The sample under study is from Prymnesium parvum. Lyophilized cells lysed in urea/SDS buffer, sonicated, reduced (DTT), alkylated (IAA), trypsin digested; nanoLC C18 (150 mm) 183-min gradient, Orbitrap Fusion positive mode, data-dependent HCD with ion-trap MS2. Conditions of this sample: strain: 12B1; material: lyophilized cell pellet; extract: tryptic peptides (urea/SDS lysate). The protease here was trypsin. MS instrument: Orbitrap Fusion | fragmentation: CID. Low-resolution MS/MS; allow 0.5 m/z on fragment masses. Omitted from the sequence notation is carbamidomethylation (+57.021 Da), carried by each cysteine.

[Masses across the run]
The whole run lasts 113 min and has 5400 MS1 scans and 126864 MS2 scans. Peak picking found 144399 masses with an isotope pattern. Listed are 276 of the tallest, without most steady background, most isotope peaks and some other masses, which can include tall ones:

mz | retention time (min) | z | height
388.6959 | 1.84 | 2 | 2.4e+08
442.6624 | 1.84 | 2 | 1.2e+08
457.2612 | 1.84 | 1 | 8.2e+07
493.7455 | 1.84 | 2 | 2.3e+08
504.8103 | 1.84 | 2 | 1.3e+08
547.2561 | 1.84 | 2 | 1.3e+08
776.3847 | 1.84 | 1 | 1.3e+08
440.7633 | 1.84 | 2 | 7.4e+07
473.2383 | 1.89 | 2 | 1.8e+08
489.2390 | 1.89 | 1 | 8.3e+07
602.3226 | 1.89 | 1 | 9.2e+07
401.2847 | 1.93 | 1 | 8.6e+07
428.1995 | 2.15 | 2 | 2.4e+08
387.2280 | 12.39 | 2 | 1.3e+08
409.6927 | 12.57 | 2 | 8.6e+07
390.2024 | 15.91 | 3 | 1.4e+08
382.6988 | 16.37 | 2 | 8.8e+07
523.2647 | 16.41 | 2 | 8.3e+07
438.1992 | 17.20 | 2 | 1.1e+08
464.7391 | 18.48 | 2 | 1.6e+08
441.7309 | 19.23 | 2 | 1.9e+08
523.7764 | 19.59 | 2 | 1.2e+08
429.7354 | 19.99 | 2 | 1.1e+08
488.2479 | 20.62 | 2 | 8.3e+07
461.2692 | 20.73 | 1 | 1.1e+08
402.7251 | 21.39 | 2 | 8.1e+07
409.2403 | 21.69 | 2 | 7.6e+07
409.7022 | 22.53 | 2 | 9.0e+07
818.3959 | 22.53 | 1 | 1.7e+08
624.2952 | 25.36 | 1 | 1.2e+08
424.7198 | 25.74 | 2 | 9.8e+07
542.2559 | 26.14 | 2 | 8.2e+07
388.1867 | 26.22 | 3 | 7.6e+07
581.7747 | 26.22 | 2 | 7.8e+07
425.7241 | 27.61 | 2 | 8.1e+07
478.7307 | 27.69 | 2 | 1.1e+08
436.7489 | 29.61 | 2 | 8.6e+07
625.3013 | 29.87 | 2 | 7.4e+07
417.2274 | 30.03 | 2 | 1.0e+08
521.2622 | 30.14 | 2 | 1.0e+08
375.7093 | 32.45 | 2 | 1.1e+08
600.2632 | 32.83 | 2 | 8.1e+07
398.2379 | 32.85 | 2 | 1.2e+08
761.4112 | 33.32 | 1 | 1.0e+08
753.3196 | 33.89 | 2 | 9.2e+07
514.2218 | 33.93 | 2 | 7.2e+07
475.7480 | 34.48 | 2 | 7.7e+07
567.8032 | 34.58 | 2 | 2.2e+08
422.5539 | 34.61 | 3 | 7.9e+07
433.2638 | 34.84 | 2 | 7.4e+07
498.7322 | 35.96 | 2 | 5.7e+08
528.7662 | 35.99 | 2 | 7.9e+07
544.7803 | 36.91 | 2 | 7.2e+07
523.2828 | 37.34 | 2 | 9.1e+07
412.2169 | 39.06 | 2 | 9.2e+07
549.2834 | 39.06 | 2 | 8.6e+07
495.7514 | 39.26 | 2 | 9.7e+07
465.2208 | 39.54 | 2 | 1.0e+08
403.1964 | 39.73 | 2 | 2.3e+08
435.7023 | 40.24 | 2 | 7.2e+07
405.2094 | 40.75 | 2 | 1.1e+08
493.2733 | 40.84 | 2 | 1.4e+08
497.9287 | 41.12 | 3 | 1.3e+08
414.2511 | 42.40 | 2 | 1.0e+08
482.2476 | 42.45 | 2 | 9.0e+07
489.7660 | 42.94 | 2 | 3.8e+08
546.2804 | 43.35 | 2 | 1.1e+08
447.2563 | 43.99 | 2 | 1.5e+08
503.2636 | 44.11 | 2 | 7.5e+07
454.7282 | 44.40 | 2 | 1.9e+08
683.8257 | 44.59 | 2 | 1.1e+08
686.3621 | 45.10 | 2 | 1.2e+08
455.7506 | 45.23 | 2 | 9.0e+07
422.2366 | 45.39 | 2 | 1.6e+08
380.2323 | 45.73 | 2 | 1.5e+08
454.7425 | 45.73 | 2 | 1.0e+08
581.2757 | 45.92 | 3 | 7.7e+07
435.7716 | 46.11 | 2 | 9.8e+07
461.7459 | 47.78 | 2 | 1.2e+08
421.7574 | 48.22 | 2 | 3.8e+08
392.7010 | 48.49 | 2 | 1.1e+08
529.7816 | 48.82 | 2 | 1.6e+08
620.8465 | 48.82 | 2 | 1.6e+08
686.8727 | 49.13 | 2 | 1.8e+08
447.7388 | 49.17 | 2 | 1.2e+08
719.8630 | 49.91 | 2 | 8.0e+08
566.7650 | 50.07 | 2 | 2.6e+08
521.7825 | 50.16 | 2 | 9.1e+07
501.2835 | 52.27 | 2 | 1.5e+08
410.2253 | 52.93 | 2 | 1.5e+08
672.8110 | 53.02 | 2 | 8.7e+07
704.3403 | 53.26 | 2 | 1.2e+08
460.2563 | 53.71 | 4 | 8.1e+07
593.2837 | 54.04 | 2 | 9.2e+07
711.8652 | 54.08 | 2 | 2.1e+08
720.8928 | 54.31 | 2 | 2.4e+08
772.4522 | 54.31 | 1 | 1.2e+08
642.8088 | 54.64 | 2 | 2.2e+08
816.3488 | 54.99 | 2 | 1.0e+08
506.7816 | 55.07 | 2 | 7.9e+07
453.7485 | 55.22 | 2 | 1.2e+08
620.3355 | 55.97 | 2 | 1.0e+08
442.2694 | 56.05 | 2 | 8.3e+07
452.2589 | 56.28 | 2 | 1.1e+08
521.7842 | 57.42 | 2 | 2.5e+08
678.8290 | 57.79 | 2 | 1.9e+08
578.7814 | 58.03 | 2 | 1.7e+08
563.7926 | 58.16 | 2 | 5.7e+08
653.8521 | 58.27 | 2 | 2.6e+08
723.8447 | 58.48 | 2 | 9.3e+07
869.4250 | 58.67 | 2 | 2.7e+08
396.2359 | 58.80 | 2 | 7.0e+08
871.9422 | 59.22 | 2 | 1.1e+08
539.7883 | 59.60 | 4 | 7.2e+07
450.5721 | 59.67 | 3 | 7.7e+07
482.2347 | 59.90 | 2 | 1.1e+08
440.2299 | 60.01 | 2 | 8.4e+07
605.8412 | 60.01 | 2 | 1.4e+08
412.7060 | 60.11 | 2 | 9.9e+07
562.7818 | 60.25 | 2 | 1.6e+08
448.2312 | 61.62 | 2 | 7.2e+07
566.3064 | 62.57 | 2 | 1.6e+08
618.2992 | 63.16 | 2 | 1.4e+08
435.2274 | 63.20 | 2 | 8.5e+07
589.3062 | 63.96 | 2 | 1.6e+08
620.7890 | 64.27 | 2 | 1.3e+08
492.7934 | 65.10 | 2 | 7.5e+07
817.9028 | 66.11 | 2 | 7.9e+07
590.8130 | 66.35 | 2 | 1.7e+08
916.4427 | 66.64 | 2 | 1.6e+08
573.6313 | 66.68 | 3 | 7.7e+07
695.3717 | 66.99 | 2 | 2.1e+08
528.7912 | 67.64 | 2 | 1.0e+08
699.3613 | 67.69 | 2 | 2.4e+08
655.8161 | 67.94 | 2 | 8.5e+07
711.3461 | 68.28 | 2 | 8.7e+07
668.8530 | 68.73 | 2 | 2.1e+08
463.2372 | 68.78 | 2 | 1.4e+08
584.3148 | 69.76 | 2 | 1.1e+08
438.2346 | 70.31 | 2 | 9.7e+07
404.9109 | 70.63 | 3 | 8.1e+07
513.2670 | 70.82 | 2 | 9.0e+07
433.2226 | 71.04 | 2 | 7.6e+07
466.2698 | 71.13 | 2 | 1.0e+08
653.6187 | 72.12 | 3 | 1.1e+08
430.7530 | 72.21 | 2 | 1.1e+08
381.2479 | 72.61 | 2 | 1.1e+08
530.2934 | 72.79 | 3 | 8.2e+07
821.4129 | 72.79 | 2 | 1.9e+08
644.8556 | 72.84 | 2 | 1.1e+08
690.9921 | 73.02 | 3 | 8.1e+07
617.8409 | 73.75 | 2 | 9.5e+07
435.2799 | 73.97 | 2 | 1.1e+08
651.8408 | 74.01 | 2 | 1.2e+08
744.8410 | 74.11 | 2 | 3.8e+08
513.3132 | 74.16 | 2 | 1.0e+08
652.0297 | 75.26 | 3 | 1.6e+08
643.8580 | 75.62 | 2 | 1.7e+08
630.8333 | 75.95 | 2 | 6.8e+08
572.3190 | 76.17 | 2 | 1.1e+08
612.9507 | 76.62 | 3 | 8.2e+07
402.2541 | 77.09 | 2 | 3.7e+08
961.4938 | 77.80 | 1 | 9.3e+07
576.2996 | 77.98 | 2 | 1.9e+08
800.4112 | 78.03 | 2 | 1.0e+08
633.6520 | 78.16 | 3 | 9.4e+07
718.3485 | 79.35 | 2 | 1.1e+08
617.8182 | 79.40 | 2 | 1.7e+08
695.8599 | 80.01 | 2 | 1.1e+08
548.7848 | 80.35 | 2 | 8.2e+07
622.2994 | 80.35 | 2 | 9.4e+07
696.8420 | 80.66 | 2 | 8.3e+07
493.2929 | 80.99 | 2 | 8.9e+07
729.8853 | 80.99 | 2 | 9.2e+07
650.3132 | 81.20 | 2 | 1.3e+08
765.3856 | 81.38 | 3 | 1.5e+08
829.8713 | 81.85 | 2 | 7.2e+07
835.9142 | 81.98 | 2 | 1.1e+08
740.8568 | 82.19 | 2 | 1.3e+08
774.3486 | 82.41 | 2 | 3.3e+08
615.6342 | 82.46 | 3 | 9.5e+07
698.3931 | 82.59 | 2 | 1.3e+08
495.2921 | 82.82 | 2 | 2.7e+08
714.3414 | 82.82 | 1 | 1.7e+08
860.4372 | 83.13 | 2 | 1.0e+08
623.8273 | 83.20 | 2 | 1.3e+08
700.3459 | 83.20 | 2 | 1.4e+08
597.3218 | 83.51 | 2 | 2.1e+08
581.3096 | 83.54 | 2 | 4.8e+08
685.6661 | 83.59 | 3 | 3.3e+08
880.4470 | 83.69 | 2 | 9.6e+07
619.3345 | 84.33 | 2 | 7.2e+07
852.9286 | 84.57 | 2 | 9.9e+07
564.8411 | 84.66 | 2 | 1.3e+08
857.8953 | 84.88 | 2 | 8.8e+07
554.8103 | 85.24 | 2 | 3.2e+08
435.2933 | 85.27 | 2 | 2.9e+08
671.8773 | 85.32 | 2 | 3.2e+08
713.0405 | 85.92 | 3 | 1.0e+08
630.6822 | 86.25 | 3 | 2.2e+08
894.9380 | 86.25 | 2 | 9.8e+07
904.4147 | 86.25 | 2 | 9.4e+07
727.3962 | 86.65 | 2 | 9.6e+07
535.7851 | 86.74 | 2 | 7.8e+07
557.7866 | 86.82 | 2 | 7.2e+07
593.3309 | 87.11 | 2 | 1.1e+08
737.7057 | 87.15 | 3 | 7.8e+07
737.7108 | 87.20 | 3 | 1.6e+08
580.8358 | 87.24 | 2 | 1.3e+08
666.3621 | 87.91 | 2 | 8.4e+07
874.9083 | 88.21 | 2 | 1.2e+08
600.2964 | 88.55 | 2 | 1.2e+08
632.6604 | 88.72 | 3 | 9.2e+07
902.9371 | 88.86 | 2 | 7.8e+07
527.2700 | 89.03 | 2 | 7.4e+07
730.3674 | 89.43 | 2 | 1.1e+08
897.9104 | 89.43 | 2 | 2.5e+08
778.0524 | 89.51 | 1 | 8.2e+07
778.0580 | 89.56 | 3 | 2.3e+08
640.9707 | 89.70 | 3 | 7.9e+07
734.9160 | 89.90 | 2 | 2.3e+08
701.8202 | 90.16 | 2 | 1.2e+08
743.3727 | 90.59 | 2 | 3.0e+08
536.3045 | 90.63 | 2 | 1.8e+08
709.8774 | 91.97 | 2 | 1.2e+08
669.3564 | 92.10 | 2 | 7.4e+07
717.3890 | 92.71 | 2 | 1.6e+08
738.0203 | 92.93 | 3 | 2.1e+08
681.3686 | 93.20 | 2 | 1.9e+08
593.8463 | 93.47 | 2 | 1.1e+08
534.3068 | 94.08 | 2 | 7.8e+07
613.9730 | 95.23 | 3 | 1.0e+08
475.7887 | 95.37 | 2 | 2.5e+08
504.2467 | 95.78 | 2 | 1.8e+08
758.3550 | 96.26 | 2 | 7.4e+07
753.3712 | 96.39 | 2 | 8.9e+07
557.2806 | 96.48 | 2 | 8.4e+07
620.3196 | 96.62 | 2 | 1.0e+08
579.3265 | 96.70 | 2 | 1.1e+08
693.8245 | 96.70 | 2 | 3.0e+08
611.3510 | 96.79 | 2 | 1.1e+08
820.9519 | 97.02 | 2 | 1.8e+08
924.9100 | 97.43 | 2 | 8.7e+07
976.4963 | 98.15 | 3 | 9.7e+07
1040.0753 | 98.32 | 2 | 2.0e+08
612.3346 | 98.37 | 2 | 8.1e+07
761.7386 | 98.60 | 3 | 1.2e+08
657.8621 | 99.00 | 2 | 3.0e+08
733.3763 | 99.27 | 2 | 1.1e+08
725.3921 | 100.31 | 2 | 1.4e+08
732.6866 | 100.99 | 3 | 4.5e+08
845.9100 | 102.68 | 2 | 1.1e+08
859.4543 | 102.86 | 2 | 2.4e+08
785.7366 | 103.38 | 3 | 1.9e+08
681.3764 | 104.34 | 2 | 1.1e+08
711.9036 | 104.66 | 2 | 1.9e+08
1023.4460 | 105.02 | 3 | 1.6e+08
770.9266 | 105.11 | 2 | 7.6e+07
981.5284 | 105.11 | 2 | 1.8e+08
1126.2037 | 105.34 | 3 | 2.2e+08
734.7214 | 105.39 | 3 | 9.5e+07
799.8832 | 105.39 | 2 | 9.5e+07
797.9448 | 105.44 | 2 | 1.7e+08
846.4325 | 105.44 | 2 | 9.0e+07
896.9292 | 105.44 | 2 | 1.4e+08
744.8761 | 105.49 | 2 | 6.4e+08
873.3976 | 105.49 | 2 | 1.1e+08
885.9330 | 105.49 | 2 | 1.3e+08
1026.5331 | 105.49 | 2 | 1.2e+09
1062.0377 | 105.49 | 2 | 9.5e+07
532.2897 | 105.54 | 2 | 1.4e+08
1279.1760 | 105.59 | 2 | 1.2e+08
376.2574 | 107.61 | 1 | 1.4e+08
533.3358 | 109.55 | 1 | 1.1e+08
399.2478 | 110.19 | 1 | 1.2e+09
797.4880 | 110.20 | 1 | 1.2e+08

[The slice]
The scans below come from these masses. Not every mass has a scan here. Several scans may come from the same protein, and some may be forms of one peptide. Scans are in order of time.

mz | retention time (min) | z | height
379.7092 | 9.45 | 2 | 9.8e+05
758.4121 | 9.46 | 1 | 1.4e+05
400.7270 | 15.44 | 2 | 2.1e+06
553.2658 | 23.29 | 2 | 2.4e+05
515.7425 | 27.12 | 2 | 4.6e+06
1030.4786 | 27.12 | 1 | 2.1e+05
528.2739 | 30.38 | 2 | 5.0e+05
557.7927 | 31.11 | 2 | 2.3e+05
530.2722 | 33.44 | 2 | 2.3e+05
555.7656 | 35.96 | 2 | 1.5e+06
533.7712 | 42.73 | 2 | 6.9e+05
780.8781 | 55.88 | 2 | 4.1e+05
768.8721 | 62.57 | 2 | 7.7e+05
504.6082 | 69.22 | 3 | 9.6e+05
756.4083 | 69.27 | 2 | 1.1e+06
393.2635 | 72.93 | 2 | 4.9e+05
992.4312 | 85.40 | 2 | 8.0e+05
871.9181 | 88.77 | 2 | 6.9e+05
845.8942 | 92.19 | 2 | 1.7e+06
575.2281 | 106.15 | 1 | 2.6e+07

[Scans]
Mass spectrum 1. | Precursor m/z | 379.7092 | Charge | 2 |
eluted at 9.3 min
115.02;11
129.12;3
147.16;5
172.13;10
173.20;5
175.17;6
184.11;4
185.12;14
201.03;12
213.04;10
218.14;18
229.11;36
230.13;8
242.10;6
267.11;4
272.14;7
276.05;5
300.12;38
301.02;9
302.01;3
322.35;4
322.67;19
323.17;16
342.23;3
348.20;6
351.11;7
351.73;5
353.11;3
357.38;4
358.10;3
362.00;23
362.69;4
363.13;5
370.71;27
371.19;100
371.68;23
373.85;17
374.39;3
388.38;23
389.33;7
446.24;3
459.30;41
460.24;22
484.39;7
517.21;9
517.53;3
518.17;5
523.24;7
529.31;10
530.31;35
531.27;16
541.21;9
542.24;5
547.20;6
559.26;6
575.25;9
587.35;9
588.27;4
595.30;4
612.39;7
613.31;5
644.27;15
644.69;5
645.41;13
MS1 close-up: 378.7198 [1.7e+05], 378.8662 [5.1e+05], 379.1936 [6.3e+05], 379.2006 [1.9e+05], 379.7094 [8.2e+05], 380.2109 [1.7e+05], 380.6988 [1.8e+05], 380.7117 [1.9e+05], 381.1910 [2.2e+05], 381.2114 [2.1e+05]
Ion assignments:
y1+	147.16
y2+	218.14
y4+	388.38
y5+	459.30
y6+	530.31
y7+	587.35
y8+	644.27
y8++	322.67
b2+	115.02
b3+	172.13
b4+	229.11
b5+	300.12
b8+	541.21
b9+	612.39
y1-H2O+	129.12
b6-H2O+	353.11
b8-H2O+	523.24
a5+	272.14
a4+ or y2-NH3+	201.03
prec-H2O++	370.71
y4+ iso1	389.33
y6+ iso1	531.27
y7+ iso1	588.27
Peptide: GGGGAAGLAK, 99%
Source protein: Small EDRK-rich factor-like N-terminal domain-containing protein (AB1Y20_010621, A0AB34IRZ4)

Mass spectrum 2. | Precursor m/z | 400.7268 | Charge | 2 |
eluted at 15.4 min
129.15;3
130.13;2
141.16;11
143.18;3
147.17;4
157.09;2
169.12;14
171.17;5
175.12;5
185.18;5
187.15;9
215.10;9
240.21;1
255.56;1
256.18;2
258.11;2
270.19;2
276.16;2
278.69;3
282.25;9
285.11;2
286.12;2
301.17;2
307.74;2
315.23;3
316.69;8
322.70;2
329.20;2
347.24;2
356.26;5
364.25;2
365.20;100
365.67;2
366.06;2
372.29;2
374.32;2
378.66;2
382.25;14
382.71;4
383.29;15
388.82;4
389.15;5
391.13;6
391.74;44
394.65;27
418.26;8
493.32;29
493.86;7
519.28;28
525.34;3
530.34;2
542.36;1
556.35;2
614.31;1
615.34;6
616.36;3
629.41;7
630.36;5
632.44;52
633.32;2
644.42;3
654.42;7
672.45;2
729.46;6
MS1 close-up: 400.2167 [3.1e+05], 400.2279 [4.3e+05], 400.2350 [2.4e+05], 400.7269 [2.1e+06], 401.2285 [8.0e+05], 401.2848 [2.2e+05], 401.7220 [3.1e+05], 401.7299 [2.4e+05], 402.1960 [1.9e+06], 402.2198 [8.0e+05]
Ion assignments:
y1+	147.17
y2+	276.16
y3+	347.24
y4+	418.26
y5+	519.28
y6+	632.44
y6++	316.69
y7+	729.46
b2+	169.12
b3+	282.25
b4+	383.29
b6+	525.34
b7+	654.42
y1-H2O+	129.15
y6-NH3+	615.34
a2+	141.16
y7++ or b4-H2O+	365.20
prec-H2O++	391.74
y6-NH3+ iso1	616.36
y6+ iso1	633.32
Peptide: APLTAAEK, 99%
Source protein: Small EDRK-rich factor-like N-terminal domain-containing protein (AB1Y20_010621, A0AB34IRZ4)

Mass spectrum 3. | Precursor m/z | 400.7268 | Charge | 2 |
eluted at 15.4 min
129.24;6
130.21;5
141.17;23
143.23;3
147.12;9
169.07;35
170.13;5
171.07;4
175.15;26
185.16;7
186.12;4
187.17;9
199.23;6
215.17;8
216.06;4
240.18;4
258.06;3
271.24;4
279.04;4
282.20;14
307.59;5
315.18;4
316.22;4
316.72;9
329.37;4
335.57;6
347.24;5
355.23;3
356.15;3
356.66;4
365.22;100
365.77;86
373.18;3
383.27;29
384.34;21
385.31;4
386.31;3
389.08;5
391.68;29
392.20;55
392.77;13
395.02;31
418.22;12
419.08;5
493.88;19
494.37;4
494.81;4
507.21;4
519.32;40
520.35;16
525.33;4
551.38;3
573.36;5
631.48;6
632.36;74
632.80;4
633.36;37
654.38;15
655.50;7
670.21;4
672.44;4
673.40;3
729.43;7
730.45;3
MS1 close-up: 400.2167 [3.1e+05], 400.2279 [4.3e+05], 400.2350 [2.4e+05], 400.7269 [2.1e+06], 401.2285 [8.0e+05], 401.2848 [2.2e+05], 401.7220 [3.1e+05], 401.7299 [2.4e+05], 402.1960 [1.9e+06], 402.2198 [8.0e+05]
The same precursor as scan 2 and at about the same time. Recurring here: scan 2's b7+, y1+, y3+, y4+, y5+, y6+, y6++ and y7+.
Ion assignments:
y1+	147.12
y3+	347.24
y4+	418.22
y5+	519.32
y6+	632.36
y6++	316.72
y7+	729.43
b2+	169.07
b3+	282.20
b4+	383.27
b6+	525.33
b7+	654.38
b6-H2O+	507.21
a2+	141.17
a4+	355.23
y7++ or b4-H2O+	365.22
prec-H2O++	392.20
y5+ iso1	520.35
b7+ iso1	655.50
y7+ iso1	730.45
Peptide: APLTAAEK, 99%
Source protein: Small EDRK-rich factor-like N-terminal domain-containing protein (AB1Y20_010621, A0AB34IRZ4)

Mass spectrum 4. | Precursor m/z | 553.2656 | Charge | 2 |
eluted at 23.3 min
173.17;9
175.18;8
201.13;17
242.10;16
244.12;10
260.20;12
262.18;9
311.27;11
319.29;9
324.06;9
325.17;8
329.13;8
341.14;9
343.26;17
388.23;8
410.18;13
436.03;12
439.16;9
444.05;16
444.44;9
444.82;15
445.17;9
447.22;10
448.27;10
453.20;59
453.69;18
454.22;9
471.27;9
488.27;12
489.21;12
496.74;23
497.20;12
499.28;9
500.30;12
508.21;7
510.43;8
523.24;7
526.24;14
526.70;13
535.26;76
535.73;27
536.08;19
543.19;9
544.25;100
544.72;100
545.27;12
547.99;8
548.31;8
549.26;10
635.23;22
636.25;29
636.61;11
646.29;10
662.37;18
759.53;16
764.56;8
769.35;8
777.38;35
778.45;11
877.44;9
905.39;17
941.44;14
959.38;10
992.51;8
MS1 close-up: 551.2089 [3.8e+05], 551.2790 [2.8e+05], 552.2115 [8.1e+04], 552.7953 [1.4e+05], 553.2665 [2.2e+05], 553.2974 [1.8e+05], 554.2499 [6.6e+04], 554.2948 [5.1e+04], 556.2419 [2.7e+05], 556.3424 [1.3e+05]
Ion assignments:
y2+	260.20
y3+	388.23
y5+	662.37
y6+	777.38
y7+	905.39
y7++	453.20
y8+	992.51
y8++	496.74
b2+	201.13
b3+	329.13
b8+	959.38
b3-H2O+	311.27
b8-H2O+	941.44
a2+	173.17
prec-H2O++	544.72
y6+ iso1	778.45
Peptide: LSQDCNQLK, 99%
Source protein: Endonuclease (AB1Y20_007618, A0AB34IVI4)

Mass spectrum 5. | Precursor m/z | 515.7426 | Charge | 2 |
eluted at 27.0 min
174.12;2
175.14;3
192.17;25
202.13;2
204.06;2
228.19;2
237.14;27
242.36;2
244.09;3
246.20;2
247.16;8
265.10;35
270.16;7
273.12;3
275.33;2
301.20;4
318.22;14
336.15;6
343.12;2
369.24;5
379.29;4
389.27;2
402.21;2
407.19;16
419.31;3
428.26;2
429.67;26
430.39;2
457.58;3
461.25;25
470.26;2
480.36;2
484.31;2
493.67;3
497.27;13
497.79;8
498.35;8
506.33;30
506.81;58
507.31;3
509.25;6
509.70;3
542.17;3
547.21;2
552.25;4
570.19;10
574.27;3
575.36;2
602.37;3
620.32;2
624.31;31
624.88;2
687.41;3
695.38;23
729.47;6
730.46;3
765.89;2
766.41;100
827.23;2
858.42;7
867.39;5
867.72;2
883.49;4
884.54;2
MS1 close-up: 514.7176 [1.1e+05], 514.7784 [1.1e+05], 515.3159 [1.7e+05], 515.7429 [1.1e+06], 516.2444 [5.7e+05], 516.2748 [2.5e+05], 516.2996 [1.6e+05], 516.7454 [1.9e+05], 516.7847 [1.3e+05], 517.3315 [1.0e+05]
Ion assignments:
y2+	204.06
y5+	461.25
y6+	624.31
y7+	695.38
y8+	766.41
y9+	867.39
b2+	265.10
b3+	336.15
b4+	407.19
b5+	570.19
b2-H2O+	247.16
b3-H2O+	318.22
b5-H2O+	552.25
a2+	237.14
a4+	379.29
prec-H2O++	506.81
Peptide: YTAAYGEAGK, 99%
Source protein: Phospholipase B-like (AB1Y20_002655, A0AB34J9S3)

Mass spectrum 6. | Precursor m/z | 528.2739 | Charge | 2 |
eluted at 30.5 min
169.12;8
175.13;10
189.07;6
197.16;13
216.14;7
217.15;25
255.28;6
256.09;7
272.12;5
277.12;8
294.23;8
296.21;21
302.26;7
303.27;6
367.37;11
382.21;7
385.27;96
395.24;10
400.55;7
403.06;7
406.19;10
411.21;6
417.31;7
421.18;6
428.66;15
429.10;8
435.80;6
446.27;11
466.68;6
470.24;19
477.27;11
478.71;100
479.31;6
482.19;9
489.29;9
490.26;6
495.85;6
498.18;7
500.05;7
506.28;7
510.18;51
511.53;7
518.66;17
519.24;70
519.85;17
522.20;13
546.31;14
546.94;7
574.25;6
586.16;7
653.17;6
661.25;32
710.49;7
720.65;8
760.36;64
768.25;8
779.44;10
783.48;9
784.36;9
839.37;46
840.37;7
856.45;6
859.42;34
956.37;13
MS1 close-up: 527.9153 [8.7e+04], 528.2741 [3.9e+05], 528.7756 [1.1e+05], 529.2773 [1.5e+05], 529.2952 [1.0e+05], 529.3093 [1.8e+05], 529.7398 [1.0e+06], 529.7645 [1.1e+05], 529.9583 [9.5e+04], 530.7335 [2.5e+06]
Ion assignments:
y1+	175.13
y3+	417.31
y4+	546.31
y5+	661.25
y6+	760.36
y7+	859.42
y8+	956.37
y8++	478.71
b2+	197.16
b3+	296.21
b4+	395.24
b5+	510.18
y2-NH3+	272.12
a2+	169.12
prec-H2O++	519.24
Peptide: VPVVDEQNR, 99%
Source protein: CBS domain-containing protein (AB1Y20_007194, A0AB34IWR9)

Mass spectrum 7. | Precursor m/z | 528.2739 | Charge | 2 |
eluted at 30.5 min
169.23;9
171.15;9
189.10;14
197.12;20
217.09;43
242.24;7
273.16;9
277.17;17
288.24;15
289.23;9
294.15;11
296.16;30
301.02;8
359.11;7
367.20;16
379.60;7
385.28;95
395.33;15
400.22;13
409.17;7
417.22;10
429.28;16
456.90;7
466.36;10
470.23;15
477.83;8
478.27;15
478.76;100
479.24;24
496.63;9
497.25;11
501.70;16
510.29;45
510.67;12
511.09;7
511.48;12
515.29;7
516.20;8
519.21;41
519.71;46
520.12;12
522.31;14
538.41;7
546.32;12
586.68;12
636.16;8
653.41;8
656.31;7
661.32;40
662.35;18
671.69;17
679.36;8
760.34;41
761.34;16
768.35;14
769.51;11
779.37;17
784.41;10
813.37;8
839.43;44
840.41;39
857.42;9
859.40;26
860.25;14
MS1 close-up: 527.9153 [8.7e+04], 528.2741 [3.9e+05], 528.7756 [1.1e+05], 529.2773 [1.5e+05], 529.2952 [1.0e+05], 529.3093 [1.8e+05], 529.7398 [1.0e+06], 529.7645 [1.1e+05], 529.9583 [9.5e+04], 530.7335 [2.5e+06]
Same precursor as scan 6 and at about the same time. Recurring here: that scan's b4+, b5+, y3+, y4+, y5+, y6+, y7+ and y8++.
Ion assignments:
y3+	417.22
y4+	546.32
y5+	661.32
y6+	760.34
y7+	859.40
y8++	478.76
b2+	197.12
b3+	296.16
b4+	395.33
b5+	510.29
y3-NH3+	400.22
prec-H2O++	519.71
y5+ iso1	662.35
y6+ iso1	761.34
y7+ iso1	860.25
Peptide: VPVVDEQNR, 99%
Source protein: CBS domain-containing protein (AB1Y20_007194, A0AB34IWR9)

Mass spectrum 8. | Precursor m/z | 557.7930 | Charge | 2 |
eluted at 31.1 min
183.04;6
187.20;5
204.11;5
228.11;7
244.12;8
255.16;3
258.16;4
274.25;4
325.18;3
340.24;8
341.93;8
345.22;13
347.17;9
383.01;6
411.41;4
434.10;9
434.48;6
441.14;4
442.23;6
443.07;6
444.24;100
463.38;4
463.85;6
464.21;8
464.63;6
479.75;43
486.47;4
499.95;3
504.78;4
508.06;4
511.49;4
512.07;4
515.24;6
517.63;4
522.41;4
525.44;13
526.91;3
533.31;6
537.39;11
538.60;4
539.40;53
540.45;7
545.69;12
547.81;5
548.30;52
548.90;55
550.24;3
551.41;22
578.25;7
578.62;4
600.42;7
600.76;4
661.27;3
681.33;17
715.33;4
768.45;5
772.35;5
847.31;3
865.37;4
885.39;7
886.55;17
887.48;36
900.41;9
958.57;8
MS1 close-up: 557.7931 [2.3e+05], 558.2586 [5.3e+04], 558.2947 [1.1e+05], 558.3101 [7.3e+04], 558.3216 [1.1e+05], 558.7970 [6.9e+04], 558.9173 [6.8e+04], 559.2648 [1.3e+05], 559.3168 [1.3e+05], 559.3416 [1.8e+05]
Ion assignments:
y3+	347.17
y4+	434.10
y5+	533.31
y6+	661.27
y8+	887.48
y8++	444.24
y9+	958.57
y9++	479.75
b3+	228.11
b4+	325.18
b7+	681.33
b8+	768.45
y5-H2O+	515.24
y7-H2O+	772.35
prec-H2O++	548.90
Peptide: GVAPEQVSATR, 99%
Source protein: Uncharacterized protein (AB1Y20_017241, A0AB34JL26)

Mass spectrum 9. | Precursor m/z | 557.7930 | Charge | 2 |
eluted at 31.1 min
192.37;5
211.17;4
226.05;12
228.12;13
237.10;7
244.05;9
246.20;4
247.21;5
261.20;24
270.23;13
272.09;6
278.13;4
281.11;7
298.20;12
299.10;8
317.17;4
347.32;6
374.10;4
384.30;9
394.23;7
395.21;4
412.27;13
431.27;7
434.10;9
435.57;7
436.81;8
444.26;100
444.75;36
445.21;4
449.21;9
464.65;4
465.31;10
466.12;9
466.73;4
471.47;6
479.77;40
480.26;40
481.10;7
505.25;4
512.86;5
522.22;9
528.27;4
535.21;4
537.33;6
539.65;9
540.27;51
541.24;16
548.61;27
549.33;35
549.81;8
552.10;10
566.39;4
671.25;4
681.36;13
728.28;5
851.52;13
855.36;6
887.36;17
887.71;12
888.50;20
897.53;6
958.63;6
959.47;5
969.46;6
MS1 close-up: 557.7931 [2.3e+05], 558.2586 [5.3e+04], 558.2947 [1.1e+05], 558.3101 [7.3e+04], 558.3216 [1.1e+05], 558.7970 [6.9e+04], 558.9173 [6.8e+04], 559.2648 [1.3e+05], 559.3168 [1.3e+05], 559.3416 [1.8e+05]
The same precursor as scan 8 and at about the same time. The peaks in common include that scan's b3+, b7+, y3+, y4+, y8+, y8++, y9+ and y9++.
Ion assignments:
y3+	347.32
y4+	434.10
y8+	887.36
y8++	444.26
y9+	958.63
y9++	479.77
b3+	228.12
b7+	681.36
prec-H2O++	548.61
y9+ iso1	959.47
Peptide: GVAPEQVSATR, 90%
Source protein: Uncharacterized protein (AB1Y20_017241, A0AB34JL26)

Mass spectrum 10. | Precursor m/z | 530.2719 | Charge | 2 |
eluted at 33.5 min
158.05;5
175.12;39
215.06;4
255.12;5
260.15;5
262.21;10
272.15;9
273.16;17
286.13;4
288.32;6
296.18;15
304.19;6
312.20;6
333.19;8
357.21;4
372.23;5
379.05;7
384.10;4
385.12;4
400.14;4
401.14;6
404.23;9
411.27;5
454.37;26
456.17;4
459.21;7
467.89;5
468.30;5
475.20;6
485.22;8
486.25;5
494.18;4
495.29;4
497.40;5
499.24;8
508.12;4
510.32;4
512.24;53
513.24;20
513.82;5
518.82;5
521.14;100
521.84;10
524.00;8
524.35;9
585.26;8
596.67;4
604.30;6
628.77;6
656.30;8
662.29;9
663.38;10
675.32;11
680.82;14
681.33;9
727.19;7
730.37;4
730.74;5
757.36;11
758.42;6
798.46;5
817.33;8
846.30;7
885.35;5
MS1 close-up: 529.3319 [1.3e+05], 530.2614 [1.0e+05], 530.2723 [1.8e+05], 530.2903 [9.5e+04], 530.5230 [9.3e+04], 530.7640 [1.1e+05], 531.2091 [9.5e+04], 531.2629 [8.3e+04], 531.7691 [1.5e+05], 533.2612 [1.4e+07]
Ion assignments:
y1+	175.12
y2+	262.21
y3+	333.19
y4+	404.23
y5+	475.20
y6+	604.30
y7+	675.32
y9++	459.21
b5+	456.17
b6+	585.26
b7+	656.30
b9+	798.46
b10+	885.35
y1-NH3+	158.05
a4+	357.21
prec-H2O++	521.14
Peptide: AALEAEAAASR, 99%
Source protein: Symplekin (AB1Y20_002625, A0AB34J9L3)

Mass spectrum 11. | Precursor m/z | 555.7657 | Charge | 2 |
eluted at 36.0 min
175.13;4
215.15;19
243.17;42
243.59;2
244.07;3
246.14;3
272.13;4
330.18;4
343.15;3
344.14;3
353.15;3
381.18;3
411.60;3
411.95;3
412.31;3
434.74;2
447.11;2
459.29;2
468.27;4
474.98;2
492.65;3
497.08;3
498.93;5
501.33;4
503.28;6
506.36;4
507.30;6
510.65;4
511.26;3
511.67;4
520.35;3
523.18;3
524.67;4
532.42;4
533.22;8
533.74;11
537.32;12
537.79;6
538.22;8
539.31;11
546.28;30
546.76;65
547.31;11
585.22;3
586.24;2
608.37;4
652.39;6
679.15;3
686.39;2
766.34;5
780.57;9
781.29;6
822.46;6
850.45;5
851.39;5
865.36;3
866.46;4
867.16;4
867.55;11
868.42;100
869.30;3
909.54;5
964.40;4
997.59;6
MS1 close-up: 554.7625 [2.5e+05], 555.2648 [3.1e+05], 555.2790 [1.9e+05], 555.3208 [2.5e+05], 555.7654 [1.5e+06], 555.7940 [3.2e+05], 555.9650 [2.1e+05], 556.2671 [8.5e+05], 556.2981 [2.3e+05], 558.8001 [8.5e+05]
Ion assignments: none
Peptide: unassigned

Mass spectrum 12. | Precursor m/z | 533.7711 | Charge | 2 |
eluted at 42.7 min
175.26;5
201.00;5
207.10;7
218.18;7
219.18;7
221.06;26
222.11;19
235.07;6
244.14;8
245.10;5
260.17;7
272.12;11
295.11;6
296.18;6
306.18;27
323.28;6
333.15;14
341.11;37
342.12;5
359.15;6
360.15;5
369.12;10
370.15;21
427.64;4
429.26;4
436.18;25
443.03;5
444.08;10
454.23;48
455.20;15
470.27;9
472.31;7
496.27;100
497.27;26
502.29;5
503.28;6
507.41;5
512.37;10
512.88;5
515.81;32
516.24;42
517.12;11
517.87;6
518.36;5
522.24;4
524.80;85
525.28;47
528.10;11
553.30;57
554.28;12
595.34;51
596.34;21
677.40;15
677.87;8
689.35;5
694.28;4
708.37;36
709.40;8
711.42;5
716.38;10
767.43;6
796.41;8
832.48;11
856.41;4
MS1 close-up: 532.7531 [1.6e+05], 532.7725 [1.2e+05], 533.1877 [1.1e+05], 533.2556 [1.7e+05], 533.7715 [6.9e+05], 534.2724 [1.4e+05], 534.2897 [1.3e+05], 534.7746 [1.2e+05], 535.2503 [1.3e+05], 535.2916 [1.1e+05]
Ion assignments:
y2+	218.18
y3+	333.15
y4+	496.27
y5+	595.34
y6+	708.37
b4+	359.15
b5+	472.31
b4-H2O+	341.11
b5-H2O+	454.23
b6-H2O+	553.30
b7-H2O+	716.38
prec-H2O++	524.80
b5-H2O+ iso1	455.20
y4+ iso1	497.27
b6-H2O+ iso1	554.28
y5+ iso1	596.34
y6+ iso1	709.40
Peptide: EAGTLVYDAK, 98%
Source protein: Uncharacterized protein (AB1Y20_005554, A0AB34J4J8)

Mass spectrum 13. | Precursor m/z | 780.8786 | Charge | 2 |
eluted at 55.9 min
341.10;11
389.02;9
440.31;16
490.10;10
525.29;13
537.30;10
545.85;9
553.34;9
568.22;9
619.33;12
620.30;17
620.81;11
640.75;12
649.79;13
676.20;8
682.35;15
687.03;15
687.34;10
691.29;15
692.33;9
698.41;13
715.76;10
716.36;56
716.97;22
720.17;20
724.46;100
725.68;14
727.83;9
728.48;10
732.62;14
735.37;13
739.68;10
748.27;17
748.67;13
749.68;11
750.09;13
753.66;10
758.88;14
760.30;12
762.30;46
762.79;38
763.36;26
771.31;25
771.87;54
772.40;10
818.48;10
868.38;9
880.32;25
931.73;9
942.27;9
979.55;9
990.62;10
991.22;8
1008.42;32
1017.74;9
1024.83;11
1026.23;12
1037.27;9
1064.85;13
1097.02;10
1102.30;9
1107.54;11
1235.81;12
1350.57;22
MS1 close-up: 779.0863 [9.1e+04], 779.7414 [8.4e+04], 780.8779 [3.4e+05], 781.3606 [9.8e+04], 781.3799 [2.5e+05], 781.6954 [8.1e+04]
Ion assignments:
y3+	389.02
y4+	490.10
y5+	619.33
y6+	720.17
y7+	880.32
y8+	1008.42
y9+	1107.54
y11+	1350.57
y12++	724.46
b5+	553.34
b8+	942.27
a5+	525.29
prec-H2O++	771.87
Peptide: IPDQVQCTETLEK, 99%
Source protein: cyclin-dependent kinase (AB1Y20_010030, A0AB34K3V7)

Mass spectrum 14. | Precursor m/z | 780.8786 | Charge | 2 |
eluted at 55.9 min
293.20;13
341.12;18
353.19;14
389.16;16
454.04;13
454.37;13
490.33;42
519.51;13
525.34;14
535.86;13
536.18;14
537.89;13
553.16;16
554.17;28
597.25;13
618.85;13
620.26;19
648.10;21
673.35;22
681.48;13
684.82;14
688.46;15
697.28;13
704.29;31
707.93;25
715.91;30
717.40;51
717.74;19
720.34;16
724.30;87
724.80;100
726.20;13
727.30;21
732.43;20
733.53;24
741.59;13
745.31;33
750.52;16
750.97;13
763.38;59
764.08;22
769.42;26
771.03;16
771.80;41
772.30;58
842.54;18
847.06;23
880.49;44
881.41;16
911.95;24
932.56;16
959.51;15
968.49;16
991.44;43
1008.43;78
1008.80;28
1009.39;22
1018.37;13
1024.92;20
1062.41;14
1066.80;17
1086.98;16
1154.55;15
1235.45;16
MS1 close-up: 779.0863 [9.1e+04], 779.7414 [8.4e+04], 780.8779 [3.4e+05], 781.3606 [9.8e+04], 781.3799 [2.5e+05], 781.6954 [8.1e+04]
The same precursor as scan 13 and at about the same time. Recurring here: that scan's b5+, y3+, y4+, y6+, y7+, y8+ and y12++.
Ion assignments:
y3+	389.16
y4+	490.33
y6+	720.34
y7+	880.49
y8+	1008.43
y10+	1235.45
y12++	724.80
b4+	454.37
b5+	553.16
b6+	681.48
b5-NH3+	536.18
b10-H2O+	1154.55
a5+	525.34
prec-H2O++	772.30
y7+ iso1	881.41
Peptide: IPDQVQCTETLEK, 99%
Source protein: cyclin-dependent kinase (AB1Y20_010030, A0AB34K3V7)

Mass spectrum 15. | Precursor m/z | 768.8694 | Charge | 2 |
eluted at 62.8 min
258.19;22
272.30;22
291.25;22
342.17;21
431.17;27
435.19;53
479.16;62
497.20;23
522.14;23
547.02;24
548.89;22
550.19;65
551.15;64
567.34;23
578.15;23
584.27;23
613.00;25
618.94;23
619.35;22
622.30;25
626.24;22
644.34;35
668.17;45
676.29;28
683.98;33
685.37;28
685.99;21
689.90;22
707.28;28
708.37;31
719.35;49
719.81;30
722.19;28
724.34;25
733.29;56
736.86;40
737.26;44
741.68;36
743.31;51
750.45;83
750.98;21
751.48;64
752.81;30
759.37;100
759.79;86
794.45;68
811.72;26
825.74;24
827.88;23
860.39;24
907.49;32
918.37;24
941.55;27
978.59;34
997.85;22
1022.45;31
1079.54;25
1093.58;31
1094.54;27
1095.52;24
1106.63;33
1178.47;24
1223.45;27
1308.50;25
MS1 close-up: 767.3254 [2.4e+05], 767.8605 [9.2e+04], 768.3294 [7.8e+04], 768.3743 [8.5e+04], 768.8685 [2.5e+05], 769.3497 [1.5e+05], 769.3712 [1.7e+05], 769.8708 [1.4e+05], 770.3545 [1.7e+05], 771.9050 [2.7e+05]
Ion assignments:
y4+	431.17
y6+	707.28
y7+	794.45
y8+	907.49
y9+	978.59
y10+	1079.54
b8+	743.31
b11+	1106.63
b10-H2O+	941.55
prec-H2O++	759.79
Peptide: NGASQTAISEFGQAR, 99%
Source protein: CBS domain-containing protein (AB1Y20_007194, A0AB34IWR9)

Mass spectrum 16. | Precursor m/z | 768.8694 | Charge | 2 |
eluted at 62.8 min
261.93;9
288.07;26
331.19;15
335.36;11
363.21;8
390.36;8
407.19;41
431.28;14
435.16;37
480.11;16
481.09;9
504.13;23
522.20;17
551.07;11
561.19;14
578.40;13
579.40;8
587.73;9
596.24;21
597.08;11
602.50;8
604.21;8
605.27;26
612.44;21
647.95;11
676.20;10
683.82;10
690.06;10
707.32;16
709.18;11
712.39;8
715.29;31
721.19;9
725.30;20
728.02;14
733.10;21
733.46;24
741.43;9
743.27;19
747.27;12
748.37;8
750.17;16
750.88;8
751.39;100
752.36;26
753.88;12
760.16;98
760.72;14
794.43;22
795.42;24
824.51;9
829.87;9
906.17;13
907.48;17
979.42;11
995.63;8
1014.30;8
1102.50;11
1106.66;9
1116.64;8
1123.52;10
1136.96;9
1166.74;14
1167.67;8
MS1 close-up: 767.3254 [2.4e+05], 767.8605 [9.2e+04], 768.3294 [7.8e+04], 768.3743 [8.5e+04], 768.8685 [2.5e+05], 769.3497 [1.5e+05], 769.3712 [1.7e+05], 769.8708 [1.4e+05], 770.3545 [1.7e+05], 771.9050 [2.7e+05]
Same precursor as scan 15 and at about the same time. The peaks in common include that scan's b8+, b11+, y4+, y6+, y7+ and y8+.
Ion assignments:
y4+	431.28
y5+	578.40
y6+	707.32
y7+	794.43
y8+	907.48
y12++	647.95
b8+	743.27
b11+	1106.66
y5-NH3+	561.19
b8-H2O+	725.30
prec-H2O++	760.16
Peptide: NGASQTAISEFGQAR, 99%
Source protein: CBS domain-containing protein (AB1Y20_007194, A0AB34IWR9)

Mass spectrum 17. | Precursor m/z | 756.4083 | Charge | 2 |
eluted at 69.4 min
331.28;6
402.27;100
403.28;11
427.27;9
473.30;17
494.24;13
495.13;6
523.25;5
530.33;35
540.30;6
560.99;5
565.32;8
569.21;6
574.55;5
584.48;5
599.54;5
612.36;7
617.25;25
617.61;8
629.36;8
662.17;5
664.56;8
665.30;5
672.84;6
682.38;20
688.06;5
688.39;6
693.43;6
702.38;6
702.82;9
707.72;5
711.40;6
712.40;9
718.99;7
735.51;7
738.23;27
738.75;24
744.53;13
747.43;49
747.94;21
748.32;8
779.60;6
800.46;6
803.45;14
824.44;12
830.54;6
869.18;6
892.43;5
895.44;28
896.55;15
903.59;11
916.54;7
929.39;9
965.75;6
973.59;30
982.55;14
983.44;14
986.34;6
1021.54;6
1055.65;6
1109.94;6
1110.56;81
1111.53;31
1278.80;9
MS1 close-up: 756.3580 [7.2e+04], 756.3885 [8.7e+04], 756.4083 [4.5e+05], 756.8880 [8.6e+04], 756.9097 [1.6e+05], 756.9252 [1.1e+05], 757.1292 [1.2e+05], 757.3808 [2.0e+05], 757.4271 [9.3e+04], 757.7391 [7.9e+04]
Ion assignments:
y4+	402.27
y5+	473.30
y6+	530.33
y7+	617.25
y8+	688.39
y10+	830.54
b6+	427.27
b8+	569.21
b9+	682.38
b11+	824.44
b12+	895.44
b13+	982.55
b15+	1110.56
b17+	1278.80
b10-H2O+	735.51
b14-H2O+	1021.54
prec-H2O++	747.43
y4+ iso1	403.28
b12+ iso1	896.55
b15+ iso1	1111.53
Peptide: AAAAAAAALAAASGAPASK, 99%
Source protein: Small EDRK-rich factor-like N-terminal domain-containing protein (AB1Y20_010621, A0AB34IRZ4)

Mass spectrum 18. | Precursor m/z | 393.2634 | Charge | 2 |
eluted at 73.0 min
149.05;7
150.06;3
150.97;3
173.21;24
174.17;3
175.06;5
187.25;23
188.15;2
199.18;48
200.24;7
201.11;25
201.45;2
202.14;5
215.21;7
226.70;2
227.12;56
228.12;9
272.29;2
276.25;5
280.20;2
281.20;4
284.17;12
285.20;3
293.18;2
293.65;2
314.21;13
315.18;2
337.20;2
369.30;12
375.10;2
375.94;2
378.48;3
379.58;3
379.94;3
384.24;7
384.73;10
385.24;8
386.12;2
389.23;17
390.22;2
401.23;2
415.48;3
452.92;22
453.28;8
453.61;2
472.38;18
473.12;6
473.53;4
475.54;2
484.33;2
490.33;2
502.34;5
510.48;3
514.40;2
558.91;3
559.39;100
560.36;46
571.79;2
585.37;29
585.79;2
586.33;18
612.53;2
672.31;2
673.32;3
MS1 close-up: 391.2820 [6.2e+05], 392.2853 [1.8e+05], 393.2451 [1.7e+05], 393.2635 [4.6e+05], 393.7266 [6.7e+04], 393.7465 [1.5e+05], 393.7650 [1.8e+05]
Ion assignments:
y1+	175.06
y2+	276.25
y3+	389.23
y4+	502.34
y5+	559.39
b2+	227.12
b3+	284.17
b5+	510.48
a2+	199.18
a4+	369.30
prec-NH3++	385.24
y3+ iso1	390.22
y5+ iso1	560.36
Peptide: LLGLITR, 70%; else LLGIITR, 30%
The sequence fits with Ile and with Leu.
Source protein: CBS domain-containing protein (AB1Y20_007194, A0AB34IWR9)

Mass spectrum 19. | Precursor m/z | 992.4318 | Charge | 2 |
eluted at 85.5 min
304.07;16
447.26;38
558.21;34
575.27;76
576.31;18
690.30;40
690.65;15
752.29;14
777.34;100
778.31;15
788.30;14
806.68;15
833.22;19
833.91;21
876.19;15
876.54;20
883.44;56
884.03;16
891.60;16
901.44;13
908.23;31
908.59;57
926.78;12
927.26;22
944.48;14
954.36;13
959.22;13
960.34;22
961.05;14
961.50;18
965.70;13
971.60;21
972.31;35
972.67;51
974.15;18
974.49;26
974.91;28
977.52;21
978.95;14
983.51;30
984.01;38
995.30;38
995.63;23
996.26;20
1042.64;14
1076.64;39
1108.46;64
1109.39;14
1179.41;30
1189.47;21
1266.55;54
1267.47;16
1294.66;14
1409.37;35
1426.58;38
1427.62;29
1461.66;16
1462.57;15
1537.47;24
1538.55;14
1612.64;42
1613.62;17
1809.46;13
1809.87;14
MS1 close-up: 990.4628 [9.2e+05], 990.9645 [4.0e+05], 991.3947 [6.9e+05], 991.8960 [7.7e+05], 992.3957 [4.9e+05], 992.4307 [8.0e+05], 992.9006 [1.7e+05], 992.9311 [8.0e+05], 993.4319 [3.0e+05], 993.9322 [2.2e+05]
Ion assignments:
y4+	447.26
y6+	575.27
y7+	690.30
y8+	777.34
y9+	908.59
y10+	995.30
y11+	1108.46
y12+	1179.41
y13+	1266.55
y14+	1426.58
y15+	1612.64
y15++	806.68
b5+	558.21
b8+	876.54
b10+	1076.64
b12+	1294.66
b13+	1409.37
b15+	1537.47
b18+	1809.87
b7-NH3+	788.30
b11-H2O+	1189.47
prec-H2O++	983.51
y6+ iso1	576.31
y8+ iso1	778.31
y11+ iso1	1109.39
y13+ iso1	1267.47
y14+ iso1	1427.62
b15+ iso1	1538.55
y15+ iso1	1613.62
Peptide: SNVAWCSALSMSDGASNAR, 99%
Source protein: Phospholipase B-like (AB1Y20_002655, A0AB34J9S3)

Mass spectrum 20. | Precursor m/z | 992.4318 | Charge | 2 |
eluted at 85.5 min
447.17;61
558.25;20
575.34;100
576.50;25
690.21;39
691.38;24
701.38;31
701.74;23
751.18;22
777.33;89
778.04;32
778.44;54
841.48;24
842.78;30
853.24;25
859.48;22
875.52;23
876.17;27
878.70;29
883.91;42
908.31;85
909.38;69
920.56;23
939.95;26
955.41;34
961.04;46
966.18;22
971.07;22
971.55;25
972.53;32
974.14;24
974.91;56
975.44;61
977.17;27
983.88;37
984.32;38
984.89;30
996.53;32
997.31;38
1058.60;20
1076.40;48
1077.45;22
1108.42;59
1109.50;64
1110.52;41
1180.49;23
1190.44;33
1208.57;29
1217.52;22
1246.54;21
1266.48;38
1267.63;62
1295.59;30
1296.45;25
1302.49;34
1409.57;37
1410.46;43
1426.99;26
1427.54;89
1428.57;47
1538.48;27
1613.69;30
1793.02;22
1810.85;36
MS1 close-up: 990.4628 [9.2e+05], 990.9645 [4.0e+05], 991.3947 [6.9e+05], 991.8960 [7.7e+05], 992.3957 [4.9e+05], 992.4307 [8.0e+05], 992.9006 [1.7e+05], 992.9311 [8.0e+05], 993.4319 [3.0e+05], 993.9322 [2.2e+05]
Same precursor as scan 19 and at about the same time. The peaks in common include that scan's b13+, y4+, y6+, y7+, y8+, y9+, y11+ and y13+.
Ion assignments:
y4+	447.17
y6+	575.34
y7+	690.21
y8+	777.33
y9+	908.31
y11+	1108.42
y13+	1266.48
y16++	842.78
b5+	558.25
b8+	876.17
b10+	1076.40
b13+	1409.57
y18-H2O++	939.95
b11-NH3+	1190.44
prec-NH3++	984.32
y6+ iso1	576.50
b10+ iso1	1077.45
Peptide: SNVAWCSALSMSDGASNAR, 99%
Source protein: Phospholipase B-like (AB1Y20_002655, A0AB34J9S3)

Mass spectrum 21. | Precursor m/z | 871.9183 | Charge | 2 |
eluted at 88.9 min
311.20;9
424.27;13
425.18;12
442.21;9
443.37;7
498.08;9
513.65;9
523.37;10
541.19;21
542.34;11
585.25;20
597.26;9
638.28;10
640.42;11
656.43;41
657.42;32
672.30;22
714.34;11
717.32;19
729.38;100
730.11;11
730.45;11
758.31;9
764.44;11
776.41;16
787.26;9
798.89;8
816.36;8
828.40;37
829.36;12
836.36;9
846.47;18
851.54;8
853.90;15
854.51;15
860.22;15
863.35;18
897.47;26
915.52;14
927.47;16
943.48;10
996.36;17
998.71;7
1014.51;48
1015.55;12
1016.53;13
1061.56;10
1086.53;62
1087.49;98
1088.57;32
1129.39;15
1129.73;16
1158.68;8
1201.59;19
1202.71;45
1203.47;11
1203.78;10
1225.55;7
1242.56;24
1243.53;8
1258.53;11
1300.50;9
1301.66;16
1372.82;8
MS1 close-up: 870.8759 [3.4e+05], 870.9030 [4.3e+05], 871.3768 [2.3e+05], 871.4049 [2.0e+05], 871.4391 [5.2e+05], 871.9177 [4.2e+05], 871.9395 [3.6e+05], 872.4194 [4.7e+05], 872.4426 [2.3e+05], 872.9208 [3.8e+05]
Ion assignments:
y4+	585.25
y5+	672.30
y7+	828.40
y8+	927.47
y9+	1014.51
y10+	1129.39
y11+	1242.56
y14++	758.31
y16++	836.36
b9+	816.36
b10+	915.52
b13+	1158.68
y11-NH3+	1225.55
b10-H2O+	897.47
b8+ or y6+	729.38
y7+ iso1	829.36
y9+ iso1	1015.55
y11+ iso1	1243.53
Peptide: AVGSSVLDSVVGSSYCR, 99%
Source protein: Uncharacterized protein (AB1Y20_004185, A0AB34J609)

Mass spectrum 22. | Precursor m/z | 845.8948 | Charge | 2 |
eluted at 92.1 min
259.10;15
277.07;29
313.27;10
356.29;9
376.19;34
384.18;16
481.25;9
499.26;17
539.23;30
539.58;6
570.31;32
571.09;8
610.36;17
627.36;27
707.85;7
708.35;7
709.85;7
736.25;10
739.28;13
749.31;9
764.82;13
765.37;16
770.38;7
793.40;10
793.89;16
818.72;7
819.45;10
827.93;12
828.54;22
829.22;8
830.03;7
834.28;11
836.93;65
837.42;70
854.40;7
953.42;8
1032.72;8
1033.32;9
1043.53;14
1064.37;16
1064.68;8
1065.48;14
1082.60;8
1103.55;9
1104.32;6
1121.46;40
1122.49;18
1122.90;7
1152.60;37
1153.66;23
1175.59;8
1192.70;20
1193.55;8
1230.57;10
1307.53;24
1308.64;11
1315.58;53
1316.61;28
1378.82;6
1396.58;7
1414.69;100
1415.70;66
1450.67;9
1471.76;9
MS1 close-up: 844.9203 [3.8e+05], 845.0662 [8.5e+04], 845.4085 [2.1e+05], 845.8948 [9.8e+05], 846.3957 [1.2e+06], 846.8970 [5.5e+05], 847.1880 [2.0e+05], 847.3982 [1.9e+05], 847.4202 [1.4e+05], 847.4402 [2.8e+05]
Ion assignments:
y4+	277.07
y5+	376.19
y6+	539.23
y7+	610.36
y8+	739.28
y9+	854.40
y11+	1064.37
y12+	1121.46
y14+	1307.53
b4+	313.27
b5+	384.18
b6+	499.26
b7+	570.31
b8+	627.36
b13+	1152.60
b14+	1315.58
b15+	1414.69
b16+	1471.76
y4-H2O+	259.10
y12-H2O+	1103.55
b6-H2O+	481.25
b10-H2O+	819.45
b15-H2O+	1396.58
a5+	356.29
prec-H2O++	836.93
y12+ iso1	1122.49
b13+ iso1	1153.66
y14+ iso1	1308.64
b14+ iso1	1316.61
b15+ iso1	1415.70
Peptide: GLAAADAGPLDEAYVGGGS, 99%
Source protein: Phospholipase B-like (AB1Y20_002655, A0AB34J9S3)

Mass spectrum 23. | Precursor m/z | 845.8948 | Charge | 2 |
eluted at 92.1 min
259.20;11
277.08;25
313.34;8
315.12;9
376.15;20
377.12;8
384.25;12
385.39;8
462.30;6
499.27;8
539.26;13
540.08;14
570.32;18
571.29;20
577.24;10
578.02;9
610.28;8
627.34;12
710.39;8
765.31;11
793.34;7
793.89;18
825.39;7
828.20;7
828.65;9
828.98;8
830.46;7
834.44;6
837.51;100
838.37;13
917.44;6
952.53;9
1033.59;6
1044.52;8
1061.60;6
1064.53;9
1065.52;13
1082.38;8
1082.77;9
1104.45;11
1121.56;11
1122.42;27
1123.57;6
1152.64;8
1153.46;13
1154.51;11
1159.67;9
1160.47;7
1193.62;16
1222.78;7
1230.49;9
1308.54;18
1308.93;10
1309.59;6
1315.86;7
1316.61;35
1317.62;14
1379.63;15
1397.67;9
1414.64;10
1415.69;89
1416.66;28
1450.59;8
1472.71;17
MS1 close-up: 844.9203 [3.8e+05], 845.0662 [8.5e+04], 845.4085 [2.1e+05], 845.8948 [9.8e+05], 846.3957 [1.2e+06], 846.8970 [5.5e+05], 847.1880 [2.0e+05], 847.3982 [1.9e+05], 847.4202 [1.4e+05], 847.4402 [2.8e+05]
The same precursor as scan 22 and at about the same time. Shared peaks include that scan's b13+, b15+, y4+, y5+, y6+, y7+, y11+ and y12+.
Ion assignments:
y4+	277.08
y5+	376.15
y6+	539.26
y7+	610.28
y11+	1064.53
y12+	1121.56
b4+	313.34
b5+	384.25
b6+	499.27
b7+	570.32
b8+	627.34
b11+	952.53
b13+	1152.64
b15+	1414.64
y4-H2O+	259.20
Peptide: GLAAADAGPLDEAYVGGGS, 99%
Source protein: Phospholipase B-like (AB1Y20_002655, A0AB34J9S3)

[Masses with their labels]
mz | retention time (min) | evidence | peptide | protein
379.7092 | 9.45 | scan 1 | GGGGAAGLAK | Small EDRK-rich factor-like N-terminal domain-containing protein (A0AB34IRZ4)
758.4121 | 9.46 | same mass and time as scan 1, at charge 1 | GGGGAAGLAK | Small EDRK-rich factor-like N-terminal domain-containing protein (A0AB34IRZ4)
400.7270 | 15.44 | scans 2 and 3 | APLTAAEK | Small EDRK-rich factor-like N-terminal domain-containing protein (A0AB34IRZ4)
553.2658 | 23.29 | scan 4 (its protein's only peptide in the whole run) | LSQDCNQLK | Endonuclease (A0AB34IVI4) (rests on one peptide)
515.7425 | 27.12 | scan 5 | YTAAYGEAGK | Phospholipase B-like (A0AB34J9S3)
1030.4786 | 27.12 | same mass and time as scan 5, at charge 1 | YTAAYGEAGK | Phospholipase B-like (A0AB34J9S3)
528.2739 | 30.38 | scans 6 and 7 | VPVVDEQNR | CBS domain-containing protein (A0AB34IWR9)
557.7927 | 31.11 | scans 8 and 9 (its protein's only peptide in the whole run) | GVAPEQVSATR | Uncharacterized protein (A0AB34JL26) (rests on one peptide)
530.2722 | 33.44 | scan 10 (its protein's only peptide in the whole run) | AALEAEAAASR | Symplekin (A0AB34J9L3) (rests on one peptide)
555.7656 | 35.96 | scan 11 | unknown | -
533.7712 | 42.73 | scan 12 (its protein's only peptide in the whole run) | EAGTLVYDAK | Uncharacterized protein (A0AB34J4J8) (rests on one peptide)
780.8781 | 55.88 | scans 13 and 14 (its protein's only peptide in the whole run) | IPDQVQCTETLEK | cyclin-dependent kinase (A0AB34K3V7) (rests on one peptide)
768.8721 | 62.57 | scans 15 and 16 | NGASQTAISEFGQAR | CBS domain-containing protein (A0AB34IWR9)
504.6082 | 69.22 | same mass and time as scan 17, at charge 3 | AAAAAAAALAAASGAPASK | Small EDRK-rich factor-like N-terminal domain-containing protein (A0AB34IRZ4)
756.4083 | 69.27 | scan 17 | AAAAAAAALAAASGAPASK | Small EDRK-rich factor-like N-terminal domain-containing protein (A0AB34IRZ4)
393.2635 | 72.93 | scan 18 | LLGLITR (I or L uncertain) | CBS domain-containing protein (A0AB34IWR9)
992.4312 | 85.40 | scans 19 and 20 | SNVAWCSALSMSDGASNAR | Phospholipase B-like (A0AB34J9S3)
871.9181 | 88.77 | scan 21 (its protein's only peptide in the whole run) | AVGSSVLDSVVGSSYCR | Uncharacterized protein (A0AB34J609) (rests on one peptide)
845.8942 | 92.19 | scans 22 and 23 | GLAAADAGPLDEAYVGGGS | Phospholipase B-like (A0AB34J9S3)
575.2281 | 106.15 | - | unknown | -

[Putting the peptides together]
- Scans 1, 2, 3 and 17: 3 peptides of Small EDRK-rich factor-like N-terminal domain-containing protein (AB1Y20_010621, A0AB34IRZ4). These scans cover residues 26-35, 98-116 and 190-197 of its 256 residues.
- Scans 5, 19, 20, 22 and 23: 3 peptides of Phospholipase B-like (AB1Y20_002655, A0AB34J9S3). These scans cover residues 87-105 and 279-307 of its 307 residues.
- Scans 6, 7, 15, 16 and 18: 3 peptides of CBS domain-containing protein (AB1Y20_007194, A0AB34IWR9). These scans cover residues 86-100 and 331-346 of its 364 residues.